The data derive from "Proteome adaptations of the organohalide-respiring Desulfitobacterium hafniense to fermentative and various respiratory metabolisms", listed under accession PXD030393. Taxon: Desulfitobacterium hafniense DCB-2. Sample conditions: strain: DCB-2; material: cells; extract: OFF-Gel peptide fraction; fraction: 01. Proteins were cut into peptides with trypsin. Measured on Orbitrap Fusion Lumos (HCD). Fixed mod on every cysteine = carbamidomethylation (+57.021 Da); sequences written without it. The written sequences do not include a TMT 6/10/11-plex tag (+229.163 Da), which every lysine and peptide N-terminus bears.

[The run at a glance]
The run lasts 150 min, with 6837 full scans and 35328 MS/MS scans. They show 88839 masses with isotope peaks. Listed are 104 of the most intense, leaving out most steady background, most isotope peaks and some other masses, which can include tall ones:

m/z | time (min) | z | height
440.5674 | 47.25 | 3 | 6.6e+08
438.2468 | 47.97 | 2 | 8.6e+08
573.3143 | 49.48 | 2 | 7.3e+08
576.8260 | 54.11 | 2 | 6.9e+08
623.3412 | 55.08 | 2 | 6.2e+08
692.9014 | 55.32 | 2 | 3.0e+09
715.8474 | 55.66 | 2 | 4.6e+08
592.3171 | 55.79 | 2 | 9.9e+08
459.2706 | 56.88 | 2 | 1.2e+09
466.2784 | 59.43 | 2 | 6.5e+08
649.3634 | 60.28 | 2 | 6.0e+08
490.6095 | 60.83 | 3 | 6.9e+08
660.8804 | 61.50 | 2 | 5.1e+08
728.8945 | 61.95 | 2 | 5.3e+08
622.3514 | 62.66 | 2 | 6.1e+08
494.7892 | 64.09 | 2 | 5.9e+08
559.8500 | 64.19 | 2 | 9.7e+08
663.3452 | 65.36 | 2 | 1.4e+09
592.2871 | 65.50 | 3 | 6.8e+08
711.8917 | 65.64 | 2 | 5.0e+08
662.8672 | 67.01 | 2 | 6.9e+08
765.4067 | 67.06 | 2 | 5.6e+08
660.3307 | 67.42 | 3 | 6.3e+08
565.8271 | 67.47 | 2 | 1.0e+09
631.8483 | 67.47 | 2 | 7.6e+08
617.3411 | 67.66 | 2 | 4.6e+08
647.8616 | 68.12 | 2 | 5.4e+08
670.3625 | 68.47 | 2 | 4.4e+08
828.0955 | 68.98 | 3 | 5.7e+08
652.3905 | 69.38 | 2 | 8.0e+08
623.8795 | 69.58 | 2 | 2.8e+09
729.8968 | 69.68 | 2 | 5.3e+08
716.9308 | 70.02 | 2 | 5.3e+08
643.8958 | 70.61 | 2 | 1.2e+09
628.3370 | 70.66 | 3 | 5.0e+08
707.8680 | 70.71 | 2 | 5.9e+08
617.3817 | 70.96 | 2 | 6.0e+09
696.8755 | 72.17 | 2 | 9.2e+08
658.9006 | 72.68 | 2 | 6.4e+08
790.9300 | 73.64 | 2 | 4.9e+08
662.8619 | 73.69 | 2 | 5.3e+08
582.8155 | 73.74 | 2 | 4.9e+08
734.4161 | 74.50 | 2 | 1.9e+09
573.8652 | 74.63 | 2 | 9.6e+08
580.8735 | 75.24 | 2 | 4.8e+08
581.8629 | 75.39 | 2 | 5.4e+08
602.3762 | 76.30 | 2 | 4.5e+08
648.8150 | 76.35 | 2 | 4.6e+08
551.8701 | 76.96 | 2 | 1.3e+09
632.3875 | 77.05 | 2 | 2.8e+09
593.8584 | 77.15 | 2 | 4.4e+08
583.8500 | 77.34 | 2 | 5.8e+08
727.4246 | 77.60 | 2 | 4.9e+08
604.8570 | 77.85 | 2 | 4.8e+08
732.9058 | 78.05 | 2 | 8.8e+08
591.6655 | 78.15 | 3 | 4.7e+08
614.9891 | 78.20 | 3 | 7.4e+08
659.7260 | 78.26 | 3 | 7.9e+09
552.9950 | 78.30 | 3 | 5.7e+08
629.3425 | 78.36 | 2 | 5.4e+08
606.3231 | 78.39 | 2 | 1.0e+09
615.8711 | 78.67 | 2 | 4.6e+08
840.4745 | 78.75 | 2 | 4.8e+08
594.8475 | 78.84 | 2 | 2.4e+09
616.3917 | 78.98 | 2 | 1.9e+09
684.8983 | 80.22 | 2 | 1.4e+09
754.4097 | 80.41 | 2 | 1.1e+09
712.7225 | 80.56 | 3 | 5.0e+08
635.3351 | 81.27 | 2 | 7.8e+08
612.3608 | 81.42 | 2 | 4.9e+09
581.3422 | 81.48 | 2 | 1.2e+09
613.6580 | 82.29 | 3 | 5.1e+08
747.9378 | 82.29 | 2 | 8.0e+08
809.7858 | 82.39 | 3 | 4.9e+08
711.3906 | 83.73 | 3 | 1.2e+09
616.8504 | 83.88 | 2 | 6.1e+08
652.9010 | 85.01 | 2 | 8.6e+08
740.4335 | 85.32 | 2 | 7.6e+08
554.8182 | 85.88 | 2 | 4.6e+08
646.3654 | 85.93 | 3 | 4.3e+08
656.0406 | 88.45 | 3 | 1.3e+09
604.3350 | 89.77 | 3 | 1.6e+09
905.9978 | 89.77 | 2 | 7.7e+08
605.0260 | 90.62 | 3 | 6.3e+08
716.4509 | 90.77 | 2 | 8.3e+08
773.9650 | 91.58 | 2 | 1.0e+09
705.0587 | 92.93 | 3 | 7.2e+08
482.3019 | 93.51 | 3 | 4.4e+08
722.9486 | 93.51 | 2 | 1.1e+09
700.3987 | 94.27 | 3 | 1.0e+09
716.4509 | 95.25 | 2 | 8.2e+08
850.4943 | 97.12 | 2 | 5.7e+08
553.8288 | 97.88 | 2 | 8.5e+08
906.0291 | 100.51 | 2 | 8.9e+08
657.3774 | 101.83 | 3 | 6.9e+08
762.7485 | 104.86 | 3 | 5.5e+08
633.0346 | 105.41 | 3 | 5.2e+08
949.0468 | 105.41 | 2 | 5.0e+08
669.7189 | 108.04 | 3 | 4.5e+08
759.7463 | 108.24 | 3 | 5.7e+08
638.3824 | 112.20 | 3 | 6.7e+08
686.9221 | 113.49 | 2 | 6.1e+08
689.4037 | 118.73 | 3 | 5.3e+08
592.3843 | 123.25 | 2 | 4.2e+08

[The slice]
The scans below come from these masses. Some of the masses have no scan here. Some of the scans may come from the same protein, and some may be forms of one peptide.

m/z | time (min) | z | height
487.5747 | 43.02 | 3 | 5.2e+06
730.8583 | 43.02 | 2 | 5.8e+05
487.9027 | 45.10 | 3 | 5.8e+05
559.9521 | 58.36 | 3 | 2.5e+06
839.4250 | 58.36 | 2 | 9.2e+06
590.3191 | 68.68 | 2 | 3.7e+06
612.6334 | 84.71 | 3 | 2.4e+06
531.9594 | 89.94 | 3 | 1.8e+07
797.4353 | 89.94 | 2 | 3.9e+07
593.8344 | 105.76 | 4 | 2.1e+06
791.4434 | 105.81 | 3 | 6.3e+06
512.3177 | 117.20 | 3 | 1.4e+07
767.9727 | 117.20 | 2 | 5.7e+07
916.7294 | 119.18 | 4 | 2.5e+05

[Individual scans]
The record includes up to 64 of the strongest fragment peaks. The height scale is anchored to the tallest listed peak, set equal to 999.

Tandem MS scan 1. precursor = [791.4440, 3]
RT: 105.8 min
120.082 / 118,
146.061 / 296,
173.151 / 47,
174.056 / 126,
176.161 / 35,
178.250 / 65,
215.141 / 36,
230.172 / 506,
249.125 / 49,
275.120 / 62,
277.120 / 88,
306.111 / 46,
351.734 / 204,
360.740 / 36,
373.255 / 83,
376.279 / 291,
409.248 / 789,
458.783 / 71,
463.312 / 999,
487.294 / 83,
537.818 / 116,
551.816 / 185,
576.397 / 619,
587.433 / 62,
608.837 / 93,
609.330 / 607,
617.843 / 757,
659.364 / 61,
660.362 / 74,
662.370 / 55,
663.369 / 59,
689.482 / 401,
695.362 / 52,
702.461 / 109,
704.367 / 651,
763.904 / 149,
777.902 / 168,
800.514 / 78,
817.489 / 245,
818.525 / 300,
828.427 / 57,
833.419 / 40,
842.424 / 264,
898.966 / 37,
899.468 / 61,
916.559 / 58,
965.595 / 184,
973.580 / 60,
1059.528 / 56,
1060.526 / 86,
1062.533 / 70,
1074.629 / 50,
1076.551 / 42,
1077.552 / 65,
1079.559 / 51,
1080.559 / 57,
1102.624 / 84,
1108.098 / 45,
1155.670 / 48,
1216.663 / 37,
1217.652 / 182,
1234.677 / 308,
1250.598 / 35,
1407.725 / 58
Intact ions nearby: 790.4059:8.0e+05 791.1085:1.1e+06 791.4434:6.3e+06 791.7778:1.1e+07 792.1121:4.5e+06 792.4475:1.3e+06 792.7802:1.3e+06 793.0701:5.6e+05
Call: KDDVGEDW[+3.9949]FELISK (confidence 90%)
Source protein: Lysine--tRNA ligase (lysS, B8FZE8)
Assignments:
463.31	y2
409.25	b3 2+
704.37	b8 2+
576.40	y3
609.33	b7 2+
230.17	whole tag
689.48	y4
818.53	y5
376.28	y1
842.42	b10 2+
817.49	b3
351.73	b2 2+
551.82	b6 2+
965.60	y6
1217.65	b7
777.90	b9 2+
120.08	immonium F
702.46	b2
277.12	int. FE
1102.62	b6
487.29	b5 2+
800.51	y5-H2O
458.78	b4 2+
587.43	b1
899.47	b11 2+ isotope
973.58	b5
1407.73	b8
916.56	b4
695.36	b8-H2O 2+
1074.63	a6
249.13	int. FE-CO
1155.67	y7
306.11	int. DW[+3.9949]
833.42	b10-H2O 2+
898.97	b11 2+

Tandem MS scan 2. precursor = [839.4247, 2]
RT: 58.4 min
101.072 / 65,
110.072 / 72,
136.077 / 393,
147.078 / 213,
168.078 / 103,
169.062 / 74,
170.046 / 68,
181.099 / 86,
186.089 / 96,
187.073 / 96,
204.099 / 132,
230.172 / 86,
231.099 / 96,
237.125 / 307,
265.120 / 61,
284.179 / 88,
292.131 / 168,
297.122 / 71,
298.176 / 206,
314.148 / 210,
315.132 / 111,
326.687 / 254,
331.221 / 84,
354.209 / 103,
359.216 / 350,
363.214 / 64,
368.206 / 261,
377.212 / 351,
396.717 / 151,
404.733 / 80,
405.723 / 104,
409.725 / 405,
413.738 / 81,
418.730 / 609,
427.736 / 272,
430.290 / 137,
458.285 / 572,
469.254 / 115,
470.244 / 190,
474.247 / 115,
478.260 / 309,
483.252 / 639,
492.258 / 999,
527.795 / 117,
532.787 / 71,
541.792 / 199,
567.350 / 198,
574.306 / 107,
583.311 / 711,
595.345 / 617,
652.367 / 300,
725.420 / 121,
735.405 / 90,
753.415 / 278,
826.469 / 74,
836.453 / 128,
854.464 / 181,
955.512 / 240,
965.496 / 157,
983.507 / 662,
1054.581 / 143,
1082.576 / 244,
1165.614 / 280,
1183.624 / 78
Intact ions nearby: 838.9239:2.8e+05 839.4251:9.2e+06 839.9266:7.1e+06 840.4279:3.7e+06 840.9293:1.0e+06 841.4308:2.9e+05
Call: EVHGTTEVTYQGQ (confidence 99%)
Source protein: Lysine--tRNA ligase (lysS, B8FZE8)
Assignments:
492.26	b7 2+
583.31	b9-H2O 2+
983.51	b7
483.25	b7-H2O 2+
595.35	b3
418.73	b6-H2O 2+
458.29	b2
136.08	immonium Y
359.22	b1
237.13	int. TY-CO
652.37	b4
1165.61	b9-H2O
753.42	b5
427.74	b6 2+
1082.58	b8
955.51	a7
147.08	y1
314.15	y3-H2O
541.79	b8 2+
567.35	a3
854.46	b6
292.13	int. YQ
965.50	b7-H2O
1054.58	a8
430.29	a2
204.10	y2
836.45	b6-H2O
725.42	a5
315.13	y3-NH3
187.07	y2-NH3
231.10	int. TE
186.09	y2-H2O
735.41	b5-H2O
230.17	whole tag
331.22	a1
1183.62	b9
826.47	a6
110.07	immonium H
532.79	b8-H2O 2+
101.07	immonium Q
265.12	int. TY

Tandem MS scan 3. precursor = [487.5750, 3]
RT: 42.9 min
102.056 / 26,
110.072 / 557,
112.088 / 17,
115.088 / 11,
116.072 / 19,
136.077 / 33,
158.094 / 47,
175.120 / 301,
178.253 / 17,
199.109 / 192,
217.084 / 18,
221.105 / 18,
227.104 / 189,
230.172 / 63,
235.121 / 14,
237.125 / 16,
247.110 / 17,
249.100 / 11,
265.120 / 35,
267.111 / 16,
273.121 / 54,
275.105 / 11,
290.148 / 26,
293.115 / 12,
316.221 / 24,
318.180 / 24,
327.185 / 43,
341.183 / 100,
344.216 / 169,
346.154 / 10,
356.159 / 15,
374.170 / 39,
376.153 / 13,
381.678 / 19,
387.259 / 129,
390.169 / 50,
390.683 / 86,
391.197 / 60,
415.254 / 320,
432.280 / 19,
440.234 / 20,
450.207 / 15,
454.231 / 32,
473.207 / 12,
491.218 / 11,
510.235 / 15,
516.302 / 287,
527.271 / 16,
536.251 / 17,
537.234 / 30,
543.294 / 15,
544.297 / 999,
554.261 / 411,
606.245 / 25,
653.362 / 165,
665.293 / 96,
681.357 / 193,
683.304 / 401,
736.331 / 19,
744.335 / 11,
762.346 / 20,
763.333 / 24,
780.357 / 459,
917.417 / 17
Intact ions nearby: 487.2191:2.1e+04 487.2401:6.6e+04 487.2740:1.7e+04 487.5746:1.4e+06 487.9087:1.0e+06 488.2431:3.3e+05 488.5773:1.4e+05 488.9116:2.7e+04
Call: NAEHPEYTDR (confidence 99%)
Source protein: Lysine--tRNA ligase (lysS, B8FZE8)
Assignments:
544.30	b3
110.07	immonium H
780.36	y6
554.26	y4
683.30	y5
415.25	b2
175.12	y1
516.30	a3
681.36	b4
199.11	int. PE-CO
227.10	int. PE
344.22	b1
653.36	a4
387.26	a2
341.18	b4 2+
665.29	y5-H2O
390.68	y6 2+
230.17	whole tag
391.20	y3
273.12	y2-NH3
390.17	int. PEY
158.09	y1-NH3
374.17	y3-NH3
265.12	int. YT
136.08	immonium Y
454.23	b6 2+
537.23	y4-NH3
290.15	y2
102.06	immonium E
606.25	int. PEYTD
763.33	y6-NH3
316.22	a1
762.35	y6-H2O
381.68	y6-H2O 2+
217.08	int. TD
247.11	int. YT-H2O
536.25	y4-H2O
917.42	y7
112.09	immonium R-NH3
527.27	b3-NH3
237.13	int. YT-CO
267.11	int. EH
450.21	y7-H2O 2+
235.12	int. HP
293.12	int. EY
275.11	int. EY-H2O
249.10	int. EH-H2O
491.22	int. PEYT

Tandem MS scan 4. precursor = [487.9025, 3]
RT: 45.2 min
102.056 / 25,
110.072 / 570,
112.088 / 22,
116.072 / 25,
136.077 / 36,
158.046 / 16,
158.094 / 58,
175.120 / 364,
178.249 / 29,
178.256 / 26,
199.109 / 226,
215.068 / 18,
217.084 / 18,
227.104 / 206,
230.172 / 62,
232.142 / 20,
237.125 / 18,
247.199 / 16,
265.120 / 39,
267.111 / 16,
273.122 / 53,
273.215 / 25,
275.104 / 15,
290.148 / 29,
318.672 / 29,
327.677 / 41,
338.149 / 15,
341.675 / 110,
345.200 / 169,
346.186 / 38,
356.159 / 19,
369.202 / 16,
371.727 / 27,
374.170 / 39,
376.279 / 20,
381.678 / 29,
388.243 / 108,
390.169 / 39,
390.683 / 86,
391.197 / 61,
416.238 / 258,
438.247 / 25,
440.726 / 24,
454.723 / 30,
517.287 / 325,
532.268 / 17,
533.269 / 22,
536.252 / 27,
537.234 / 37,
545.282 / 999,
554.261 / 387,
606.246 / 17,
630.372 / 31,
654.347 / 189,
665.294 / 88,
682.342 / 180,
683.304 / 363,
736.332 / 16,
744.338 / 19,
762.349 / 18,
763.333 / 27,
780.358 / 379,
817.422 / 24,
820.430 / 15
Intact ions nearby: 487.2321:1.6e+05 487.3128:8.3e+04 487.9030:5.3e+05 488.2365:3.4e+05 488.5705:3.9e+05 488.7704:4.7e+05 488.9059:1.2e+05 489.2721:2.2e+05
Compared with scan 3, this peptide measures about 0.98 Da heavier. Recurring here: scan 3's y1, y2, y3, y4, y5, y6 and y6 2+. Moved by the same mass, divided by the ion's charge: scan 3's b1 to 345.20, b2 to 416.24, b3 to 545.28, b4 to 682.34, b4 2+ to 341.68.
Call: N[+0.9840]AEHPEYTDR (confidence 99%)
Source protein: Lysine--tRNA ligase (lysS, B8FZE8)
Assignments:
545.28	b3
110.07	immonium H
554.26	y4
780.36	y6
175.12	y1
683.30	y5
517.29	a3
416.24	b2
199.11	int. PE-CO
227.10	int. PE
654.35	a4
682.34	b4
345.20	b1
341.68	b4 2+
388.24	a2
665.29	y5-H2O
390.68	y6 2+
230.17	whole tag
391.20	y3
158.09	y1-NH3
273.12	y2-NH3
265.12	int. YT
374.17	y3-NH3
390.17	int. PEY
537.23	y4-NH3
136.08	immonium Y
454.72	b6 2+
290.15	y2
381.68	y6-H2O 2+
536.25	b7 2+
763.33	y6-NH3
102.06	immonium E
112.09	immonium R-NH3
217.08	int. TD
237.13	int. YT-CO
762.35	y6-H2O
606.25	int. PEYTD
267.11	int. EH
338.15	int. AEH

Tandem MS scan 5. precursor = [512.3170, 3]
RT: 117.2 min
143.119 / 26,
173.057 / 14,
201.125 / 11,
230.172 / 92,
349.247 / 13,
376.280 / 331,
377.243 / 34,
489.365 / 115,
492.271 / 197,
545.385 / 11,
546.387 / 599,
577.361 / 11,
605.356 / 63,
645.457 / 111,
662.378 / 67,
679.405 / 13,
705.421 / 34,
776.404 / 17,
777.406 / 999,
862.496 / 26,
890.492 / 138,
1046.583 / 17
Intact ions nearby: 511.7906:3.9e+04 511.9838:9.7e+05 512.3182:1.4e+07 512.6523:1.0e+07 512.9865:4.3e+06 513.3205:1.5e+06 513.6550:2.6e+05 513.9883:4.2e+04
Call: FDIGDIVGIK (confidence 99%)
Source protein: Lysine--tRNA ligase (lysS, B8FZE8)
Assignments:
777.41	b5
546.39	y3
376.28	y1
492.27	b2
890.49	b6
489.37	y2
645.46	y4
230.17	whole tag
662.38	b4
605.36	b3
377.24	b1
862.50	a6
1046.58	b8
173.06	int. GD
349.25	a1
577.36	a3

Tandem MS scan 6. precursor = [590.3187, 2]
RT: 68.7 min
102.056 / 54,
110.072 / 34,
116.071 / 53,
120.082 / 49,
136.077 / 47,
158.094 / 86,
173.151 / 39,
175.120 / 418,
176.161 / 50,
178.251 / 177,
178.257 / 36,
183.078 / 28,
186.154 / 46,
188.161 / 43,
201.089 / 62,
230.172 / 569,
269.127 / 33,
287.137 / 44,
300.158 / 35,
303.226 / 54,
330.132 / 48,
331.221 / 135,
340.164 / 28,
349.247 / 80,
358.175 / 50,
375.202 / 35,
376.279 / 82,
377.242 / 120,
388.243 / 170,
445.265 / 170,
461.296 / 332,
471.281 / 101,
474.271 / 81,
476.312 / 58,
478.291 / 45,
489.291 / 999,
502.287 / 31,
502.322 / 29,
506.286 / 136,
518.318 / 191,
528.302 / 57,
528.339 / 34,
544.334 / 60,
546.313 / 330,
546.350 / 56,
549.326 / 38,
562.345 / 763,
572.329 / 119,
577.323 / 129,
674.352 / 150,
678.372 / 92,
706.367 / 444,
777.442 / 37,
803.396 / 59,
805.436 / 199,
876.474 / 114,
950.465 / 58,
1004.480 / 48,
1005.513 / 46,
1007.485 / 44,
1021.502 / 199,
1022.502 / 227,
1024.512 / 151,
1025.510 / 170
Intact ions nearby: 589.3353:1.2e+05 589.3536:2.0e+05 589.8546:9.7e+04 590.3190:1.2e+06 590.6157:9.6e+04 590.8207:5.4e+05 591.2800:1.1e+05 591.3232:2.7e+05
Call: FEAQ[+0.9840]VAER (confidence 99%)
Source protein: Lysine--tRNA ligase (lysS, B8FZE8)
Assignments:
230.17	whole tag
706.37	b4
175.12	y1
805.44	b5
674.35	y6
506.29	b2
577.32	b3
377.24	b1
876.47	b6
678.37	a4
158.09	y1-NH3
474.27	y4
349.25	a1
803.40	y7
102.06	immonium E
358.18	y3-NH3
120.08	immonium F
330.13	int. EAQ[+0.9840]
1005.51	b7
478.29	a2
287.14	y2-NH3
549.33	a3
777.44	a5
375.20	y3
300.16	int. AQ[+0.9840]V

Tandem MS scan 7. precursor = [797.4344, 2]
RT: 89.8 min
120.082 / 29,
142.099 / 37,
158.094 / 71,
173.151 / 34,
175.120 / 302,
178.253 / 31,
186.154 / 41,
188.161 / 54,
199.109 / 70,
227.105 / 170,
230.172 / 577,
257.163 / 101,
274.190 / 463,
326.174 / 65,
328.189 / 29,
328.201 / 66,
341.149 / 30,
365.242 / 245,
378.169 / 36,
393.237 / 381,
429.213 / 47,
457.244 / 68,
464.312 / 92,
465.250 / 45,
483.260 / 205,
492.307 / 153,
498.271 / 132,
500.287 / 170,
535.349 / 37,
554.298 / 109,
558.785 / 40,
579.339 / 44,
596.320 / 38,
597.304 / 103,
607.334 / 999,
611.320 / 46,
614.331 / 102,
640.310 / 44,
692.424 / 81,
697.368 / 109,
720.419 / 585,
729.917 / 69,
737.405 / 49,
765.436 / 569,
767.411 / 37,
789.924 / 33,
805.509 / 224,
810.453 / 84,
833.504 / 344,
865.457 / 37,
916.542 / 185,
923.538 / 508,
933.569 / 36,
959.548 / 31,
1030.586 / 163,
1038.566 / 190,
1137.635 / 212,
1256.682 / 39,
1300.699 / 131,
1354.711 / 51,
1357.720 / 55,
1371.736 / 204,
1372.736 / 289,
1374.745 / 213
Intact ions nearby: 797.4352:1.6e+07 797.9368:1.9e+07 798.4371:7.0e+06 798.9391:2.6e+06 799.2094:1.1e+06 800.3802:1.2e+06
Call: YVDLIM[+15.9949]NPEVR (confidence 99%)
Source protein: Lysine--tRNA ligase (lysS, B8FZE8)
Assignments:
607.33	b3
720.42	b4
230.17	whole tag
765.44	precursor-CH4SO 2+
923.54	y8-CH4SO
274.19	y2
393.24	b1
833.50	b5
175.12	y1
365.24	a1
805.51	a5
1137.64	y10-CH4SO
483.26	y4-NH3
1038.57	y9-CH4SO
916.54	b6-CH4SO
227.11	int. PE
500.29	y4
1030.59	b7-CH4SO
492.31	b2
697.37	y6-CH4SO
597.30	y5-NH3
614.33	y5
257.16	y2-NH3
464.31	a2
810.45	y7-CH4SO
692.42	a4
158.09	y1-NH3
199.11	int. PE-CO
326.17	int. PEV
429.21	y7-NH3 2+
579.34	a3
1256.68	b9-CH4SO
596.32	y5-H2O
341.15	int. NPE
328.19	int. VDL

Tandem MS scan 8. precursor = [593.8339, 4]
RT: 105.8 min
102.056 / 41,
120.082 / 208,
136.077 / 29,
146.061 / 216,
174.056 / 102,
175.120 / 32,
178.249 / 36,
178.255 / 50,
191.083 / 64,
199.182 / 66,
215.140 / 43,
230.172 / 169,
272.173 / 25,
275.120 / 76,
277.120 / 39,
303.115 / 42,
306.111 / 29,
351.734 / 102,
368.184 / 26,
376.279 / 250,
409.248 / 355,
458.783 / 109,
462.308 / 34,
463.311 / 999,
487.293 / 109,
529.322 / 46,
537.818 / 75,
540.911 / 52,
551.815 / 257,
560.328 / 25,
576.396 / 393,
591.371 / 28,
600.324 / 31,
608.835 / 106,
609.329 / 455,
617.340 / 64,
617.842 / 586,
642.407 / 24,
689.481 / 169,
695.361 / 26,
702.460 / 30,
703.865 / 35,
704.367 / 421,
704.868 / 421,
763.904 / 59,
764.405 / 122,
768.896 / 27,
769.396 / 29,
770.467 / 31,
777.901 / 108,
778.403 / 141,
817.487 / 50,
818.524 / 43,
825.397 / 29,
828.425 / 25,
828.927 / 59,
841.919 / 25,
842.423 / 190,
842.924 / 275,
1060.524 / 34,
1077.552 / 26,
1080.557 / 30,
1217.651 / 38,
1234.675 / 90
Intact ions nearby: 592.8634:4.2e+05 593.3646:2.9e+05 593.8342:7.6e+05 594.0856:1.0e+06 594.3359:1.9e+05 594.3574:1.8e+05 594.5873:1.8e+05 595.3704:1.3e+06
Same neutral mass as scan 1, at another charge and at about the same time. Shared peaks include scan 1's b8 2+, b9 2+, b10 2+, y1, y2, y3, y4 and y5.
Call: KDDVGEDW[+3.9949]FELISK (confidence 90%)
Source protein: Lysine--tRNA ligase (lysS, B8FZE8)
Assignments:
463.31	y2
609.33	b7 2+
704.87	b8 2+ isotope
704.37	b8 2+
576.40	y3
409.25	b3 2+
842.92	b10 2+ isotope
551.82	b6 2+
376.28	y1
120.08	immonium F
842.42	b10 2+
689.48	y4
230.17	whole tag
778.40	b9 2+ isotope
458.78	b4 2+
487.29	b5 2+
777.90	b9 2+
351.73	b2 2+
817.49	b3
818.52	y5
102.06	immonium E
277.12	int. FE
1217.65	b7
600.32	b7-H2O 2+
702.46	b2
769.40	b9-H2O 2+ isotope
306.11	int. DW[+3.9949]
768.90	b9-H2O 2+
695.36	b8-H2O 2+

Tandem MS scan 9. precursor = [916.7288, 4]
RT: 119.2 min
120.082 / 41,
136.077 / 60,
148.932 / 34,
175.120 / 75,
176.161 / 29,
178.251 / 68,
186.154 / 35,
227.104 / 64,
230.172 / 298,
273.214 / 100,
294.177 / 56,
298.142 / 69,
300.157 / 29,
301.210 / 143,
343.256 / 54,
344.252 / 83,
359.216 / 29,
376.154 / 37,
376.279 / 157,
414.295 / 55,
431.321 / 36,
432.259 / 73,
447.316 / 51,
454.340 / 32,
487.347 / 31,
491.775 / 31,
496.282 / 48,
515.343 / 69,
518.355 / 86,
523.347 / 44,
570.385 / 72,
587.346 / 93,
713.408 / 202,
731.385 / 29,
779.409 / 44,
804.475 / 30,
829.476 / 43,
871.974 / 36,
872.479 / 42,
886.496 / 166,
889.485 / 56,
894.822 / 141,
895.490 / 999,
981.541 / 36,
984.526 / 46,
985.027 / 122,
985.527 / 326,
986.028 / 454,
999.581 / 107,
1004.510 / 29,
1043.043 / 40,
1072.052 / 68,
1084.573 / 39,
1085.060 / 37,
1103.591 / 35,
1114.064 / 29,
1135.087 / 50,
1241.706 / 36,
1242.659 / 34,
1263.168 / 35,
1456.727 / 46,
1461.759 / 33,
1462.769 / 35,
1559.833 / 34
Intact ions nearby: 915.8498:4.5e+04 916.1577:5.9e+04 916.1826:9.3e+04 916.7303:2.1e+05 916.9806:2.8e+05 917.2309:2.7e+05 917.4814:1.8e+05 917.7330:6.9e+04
Call: LPM[+15.9949]LEGILEYGGVDFSQIHTDEEAQQAAK (confidence 90%)
Source protein: Lysine--tRNA ligase (lysS, B8FZE8)
Assignments:
230.17	whole tag
886.50	b6
376.28	y1
999.58	b7
587.35	b3
518.36	y3
136.08	immonium Y
343.26	b1
447.32	y2
1456.73	y11
523.35	b3-CH4SO
829.48	b5
120.08	immonium F
1241.71	b9
1103.59	y8

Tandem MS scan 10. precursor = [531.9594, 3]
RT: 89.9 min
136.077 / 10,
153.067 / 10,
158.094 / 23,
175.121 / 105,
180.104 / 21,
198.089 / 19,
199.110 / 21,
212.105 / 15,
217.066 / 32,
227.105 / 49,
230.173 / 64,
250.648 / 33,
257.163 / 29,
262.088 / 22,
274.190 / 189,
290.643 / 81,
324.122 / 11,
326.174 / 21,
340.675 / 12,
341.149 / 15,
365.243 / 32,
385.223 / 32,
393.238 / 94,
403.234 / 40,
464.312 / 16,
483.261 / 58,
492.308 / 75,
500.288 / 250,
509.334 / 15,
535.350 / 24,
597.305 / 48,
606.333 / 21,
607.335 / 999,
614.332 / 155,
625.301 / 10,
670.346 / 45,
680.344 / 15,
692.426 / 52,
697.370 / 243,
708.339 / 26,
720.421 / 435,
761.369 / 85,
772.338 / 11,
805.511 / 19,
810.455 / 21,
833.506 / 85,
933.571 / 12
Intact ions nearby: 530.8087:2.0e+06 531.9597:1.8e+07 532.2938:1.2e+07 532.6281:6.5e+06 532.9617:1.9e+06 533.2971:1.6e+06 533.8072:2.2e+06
Same neutral mass as scan 7, in a different charge state and at about the same time. Recurring here: scan 7's b2, b3, b4, b5, y1, y2, y4 and y5.
Call: YVDLIM[+15.9949]NPEVR (confidence 99%)
Source protein: Lysine--tRNA ligase (lysS, B8FZE8)
Assignments:
607.34	b3
720.42	b4
500.29	y4
697.37	y6-CH4SO
274.19	y2
614.33	y5
175.12	y1
393.24	b1
761.37	y6
833.51	b5
492.31	b2
230.17	whole tag
483.26	y4-NH3
692.43	a4
227.11	int. PE
597.31	y5-NH3
403.23	y3
250.65	y4 2+
385.22	y3-H2O
365.24	a1
257.16	y2-NH3
158.09	y1-NH3
262.09	int. M[+15.9949]N
810.46	y7-CH4SO
326.17	int. PEV
199.11	int. PE-CO
805.51	a5
464.31	a2
341.15	int. NPE
212.11	int. NP
136.08	immonium Y

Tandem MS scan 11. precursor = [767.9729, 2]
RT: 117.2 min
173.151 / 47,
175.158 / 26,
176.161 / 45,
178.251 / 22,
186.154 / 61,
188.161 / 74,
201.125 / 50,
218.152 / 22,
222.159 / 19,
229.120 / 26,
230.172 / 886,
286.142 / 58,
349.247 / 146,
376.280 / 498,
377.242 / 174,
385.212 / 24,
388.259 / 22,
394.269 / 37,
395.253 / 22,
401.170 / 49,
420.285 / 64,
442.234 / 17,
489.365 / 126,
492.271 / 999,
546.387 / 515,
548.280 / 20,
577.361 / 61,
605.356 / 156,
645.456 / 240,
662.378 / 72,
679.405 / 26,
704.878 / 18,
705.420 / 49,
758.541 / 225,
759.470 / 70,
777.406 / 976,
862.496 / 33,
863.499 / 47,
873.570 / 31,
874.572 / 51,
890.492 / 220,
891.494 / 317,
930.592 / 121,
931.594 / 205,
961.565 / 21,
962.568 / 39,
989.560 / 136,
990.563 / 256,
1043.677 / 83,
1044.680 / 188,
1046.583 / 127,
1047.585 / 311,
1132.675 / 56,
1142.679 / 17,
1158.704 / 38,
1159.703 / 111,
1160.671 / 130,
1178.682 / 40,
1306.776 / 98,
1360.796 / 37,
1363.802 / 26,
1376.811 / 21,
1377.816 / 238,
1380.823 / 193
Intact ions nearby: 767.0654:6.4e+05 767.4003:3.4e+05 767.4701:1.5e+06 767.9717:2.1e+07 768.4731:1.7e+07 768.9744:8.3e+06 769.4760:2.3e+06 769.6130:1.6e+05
Same neutral mass as scan 5, at another charge and at about the same time. Recurring here: scan 5's b4, b5, b6, b8, y1, y2, y3 and y4.
Call: FDIGDIVGIK (confidence 99%)
Source protein: Lysine--tRNA ligase (lysS, B8FZE8)
Assignments:
492.27	b2
777.41	b5
230.17	whole tag
546.39	y3
376.28	y1
645.46	y4
758.54	y5
890.49	b6
377.24	b1
605.36	b3
349.25	a1
989.56	b7
1046.58	b8
489.37	y2
930.59	y7
1043.68	y8
662.38	b4
577.36	a3
286.14	int. DIG
201.13	int. DI-CO
401.17	int. DIGD
1158.70	y9
862.50	a6
873.57	y6
229.12	int. DI
385.21	int. GDIV
961.57	a7

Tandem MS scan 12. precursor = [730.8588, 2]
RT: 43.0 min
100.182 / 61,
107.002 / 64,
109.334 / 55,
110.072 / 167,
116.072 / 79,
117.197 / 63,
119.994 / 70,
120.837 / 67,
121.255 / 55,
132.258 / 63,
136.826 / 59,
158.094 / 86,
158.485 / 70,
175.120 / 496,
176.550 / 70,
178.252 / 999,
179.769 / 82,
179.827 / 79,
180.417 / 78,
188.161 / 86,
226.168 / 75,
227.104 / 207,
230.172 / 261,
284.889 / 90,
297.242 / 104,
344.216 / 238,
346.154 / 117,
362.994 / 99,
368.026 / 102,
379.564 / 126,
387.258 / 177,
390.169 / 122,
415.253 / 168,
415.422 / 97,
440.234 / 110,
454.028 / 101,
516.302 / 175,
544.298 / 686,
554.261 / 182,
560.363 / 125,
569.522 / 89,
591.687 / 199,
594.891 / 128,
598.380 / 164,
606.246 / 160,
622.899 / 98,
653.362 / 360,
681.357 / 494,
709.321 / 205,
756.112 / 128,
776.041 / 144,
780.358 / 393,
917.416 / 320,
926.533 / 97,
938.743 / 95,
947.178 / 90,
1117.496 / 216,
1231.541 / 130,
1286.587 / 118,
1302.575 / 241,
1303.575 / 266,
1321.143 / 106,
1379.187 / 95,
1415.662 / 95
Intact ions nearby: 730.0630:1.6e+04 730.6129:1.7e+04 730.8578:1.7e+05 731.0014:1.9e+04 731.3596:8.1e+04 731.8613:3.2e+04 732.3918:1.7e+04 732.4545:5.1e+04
The same neutral mass as scan 3, at another charge and at about the same time. Shared peaks include that scan's b1, b2, b3, b4, y1, y4, y6 and y7.
Call: NAEHPEYTDR (confidence 99%)
Source protein: Lysine--tRNA ligase (lysS, B8FZE8)
Assignments:
544.30	b3
175.12	y1
681.36	b4
780.36	y6
653.36	a4
917.42	y7
230.17	whole tag
344.22	b1
1117.50	y9
554.26	y4
387.26	a2
516.30	a3
415.25	b2
110.07	immonium H
606.25	int. PEYTD
390.17	int. PEY
1286.59	b9
158.09	y1-NH3

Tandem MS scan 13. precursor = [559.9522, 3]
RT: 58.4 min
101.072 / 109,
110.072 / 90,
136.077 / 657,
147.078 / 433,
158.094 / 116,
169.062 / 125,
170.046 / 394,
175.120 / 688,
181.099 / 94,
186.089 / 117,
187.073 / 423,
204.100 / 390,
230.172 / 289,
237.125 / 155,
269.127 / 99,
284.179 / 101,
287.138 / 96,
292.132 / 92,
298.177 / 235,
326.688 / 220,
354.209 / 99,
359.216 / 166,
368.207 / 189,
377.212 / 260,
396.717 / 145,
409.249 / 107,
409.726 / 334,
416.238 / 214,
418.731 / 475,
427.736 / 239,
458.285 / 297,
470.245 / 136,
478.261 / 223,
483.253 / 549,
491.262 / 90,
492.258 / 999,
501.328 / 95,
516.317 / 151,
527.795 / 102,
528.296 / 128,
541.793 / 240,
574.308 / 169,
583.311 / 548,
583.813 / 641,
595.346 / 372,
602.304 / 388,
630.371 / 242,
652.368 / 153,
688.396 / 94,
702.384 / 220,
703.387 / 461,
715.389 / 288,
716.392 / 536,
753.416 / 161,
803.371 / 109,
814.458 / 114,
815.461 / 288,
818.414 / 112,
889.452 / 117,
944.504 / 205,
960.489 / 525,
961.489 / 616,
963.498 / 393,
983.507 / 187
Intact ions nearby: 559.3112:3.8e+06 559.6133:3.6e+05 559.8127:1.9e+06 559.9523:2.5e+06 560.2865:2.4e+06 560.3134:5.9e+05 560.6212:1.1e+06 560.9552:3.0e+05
Same neutral mass as scan 2, at another charge and at about the same time. Recurring here: that scan's b4, b5, b6 2+, b7, b7 2+, b8 2+, y1 and y2.
Call: EVHGTTEVTYQGQ (confidence 99%)
Source protein: Lysine--tRNA ligase (lysS, B8FZE8)
Assignments:
492.26	b7 2+
136.08	immonium Y
583.81	b9-H2O 2+ isotope
483.25	b7-H2O 2+
583.31	b9-H2O 2+
418.73	b6-H2O 2+
147.08	y1
187.07	y2-NH3
204.10	y2
595.35	b3
458.29	b2
230.17	whole tag
377.21	b5 2+
541.79	b8 2+
427.74	b6 2+
298.18	b3 2+
326.69	b4 2+
368.21	b5-H2O 2+
983.51	b7
359.22	b1
753.42	b5
652.37	b4
186.09	y2-H2O
101.07	immonium Q
292.13	int. YQ
110.07	immonium H

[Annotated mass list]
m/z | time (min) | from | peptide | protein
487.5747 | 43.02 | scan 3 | NAEHPEYTDR | lysS
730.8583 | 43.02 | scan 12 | NAEHPEYTDR | lysS
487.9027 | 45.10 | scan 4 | N[+0.9840]AEHPEYTDR | lysS
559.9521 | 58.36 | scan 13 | EVHGTTEVTYQGQ | lysS
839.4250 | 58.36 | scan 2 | EVHGTTEVTYQGQ | lysS
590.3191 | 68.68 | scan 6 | FEAQ[+0.9840]VAER | lysS
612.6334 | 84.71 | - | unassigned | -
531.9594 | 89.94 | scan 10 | YVDLIM[+15.9949]NPEVR | lysS
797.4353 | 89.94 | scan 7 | YVDLIM[+15.9949]NPEVR | lysS
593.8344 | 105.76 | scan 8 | KDDVGEDW[+3.9949]FELISK | lysS
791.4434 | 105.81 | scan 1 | KDDVGEDW[+3.9949]FELISK | lysS
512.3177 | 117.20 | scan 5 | FDIGDIVGIK | lysS
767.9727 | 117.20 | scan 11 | FDIGDIVGIK | lysS
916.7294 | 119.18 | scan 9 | LPM[+15.9949]LEGILEYGGVDFSQIHTDEEAQQAAK | lysS

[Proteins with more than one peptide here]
- Scans 1, 2, 3, 4, 5, 6, 7, 8, 9, 10, 11, 12 and 13: 7 peptides of Lysine--tRNA ligase (lysS, B8FZE8). These scans cover residues 84-107, 153-163, 286-298, 309-337, 385-394 and 421-428 of its 488 residues.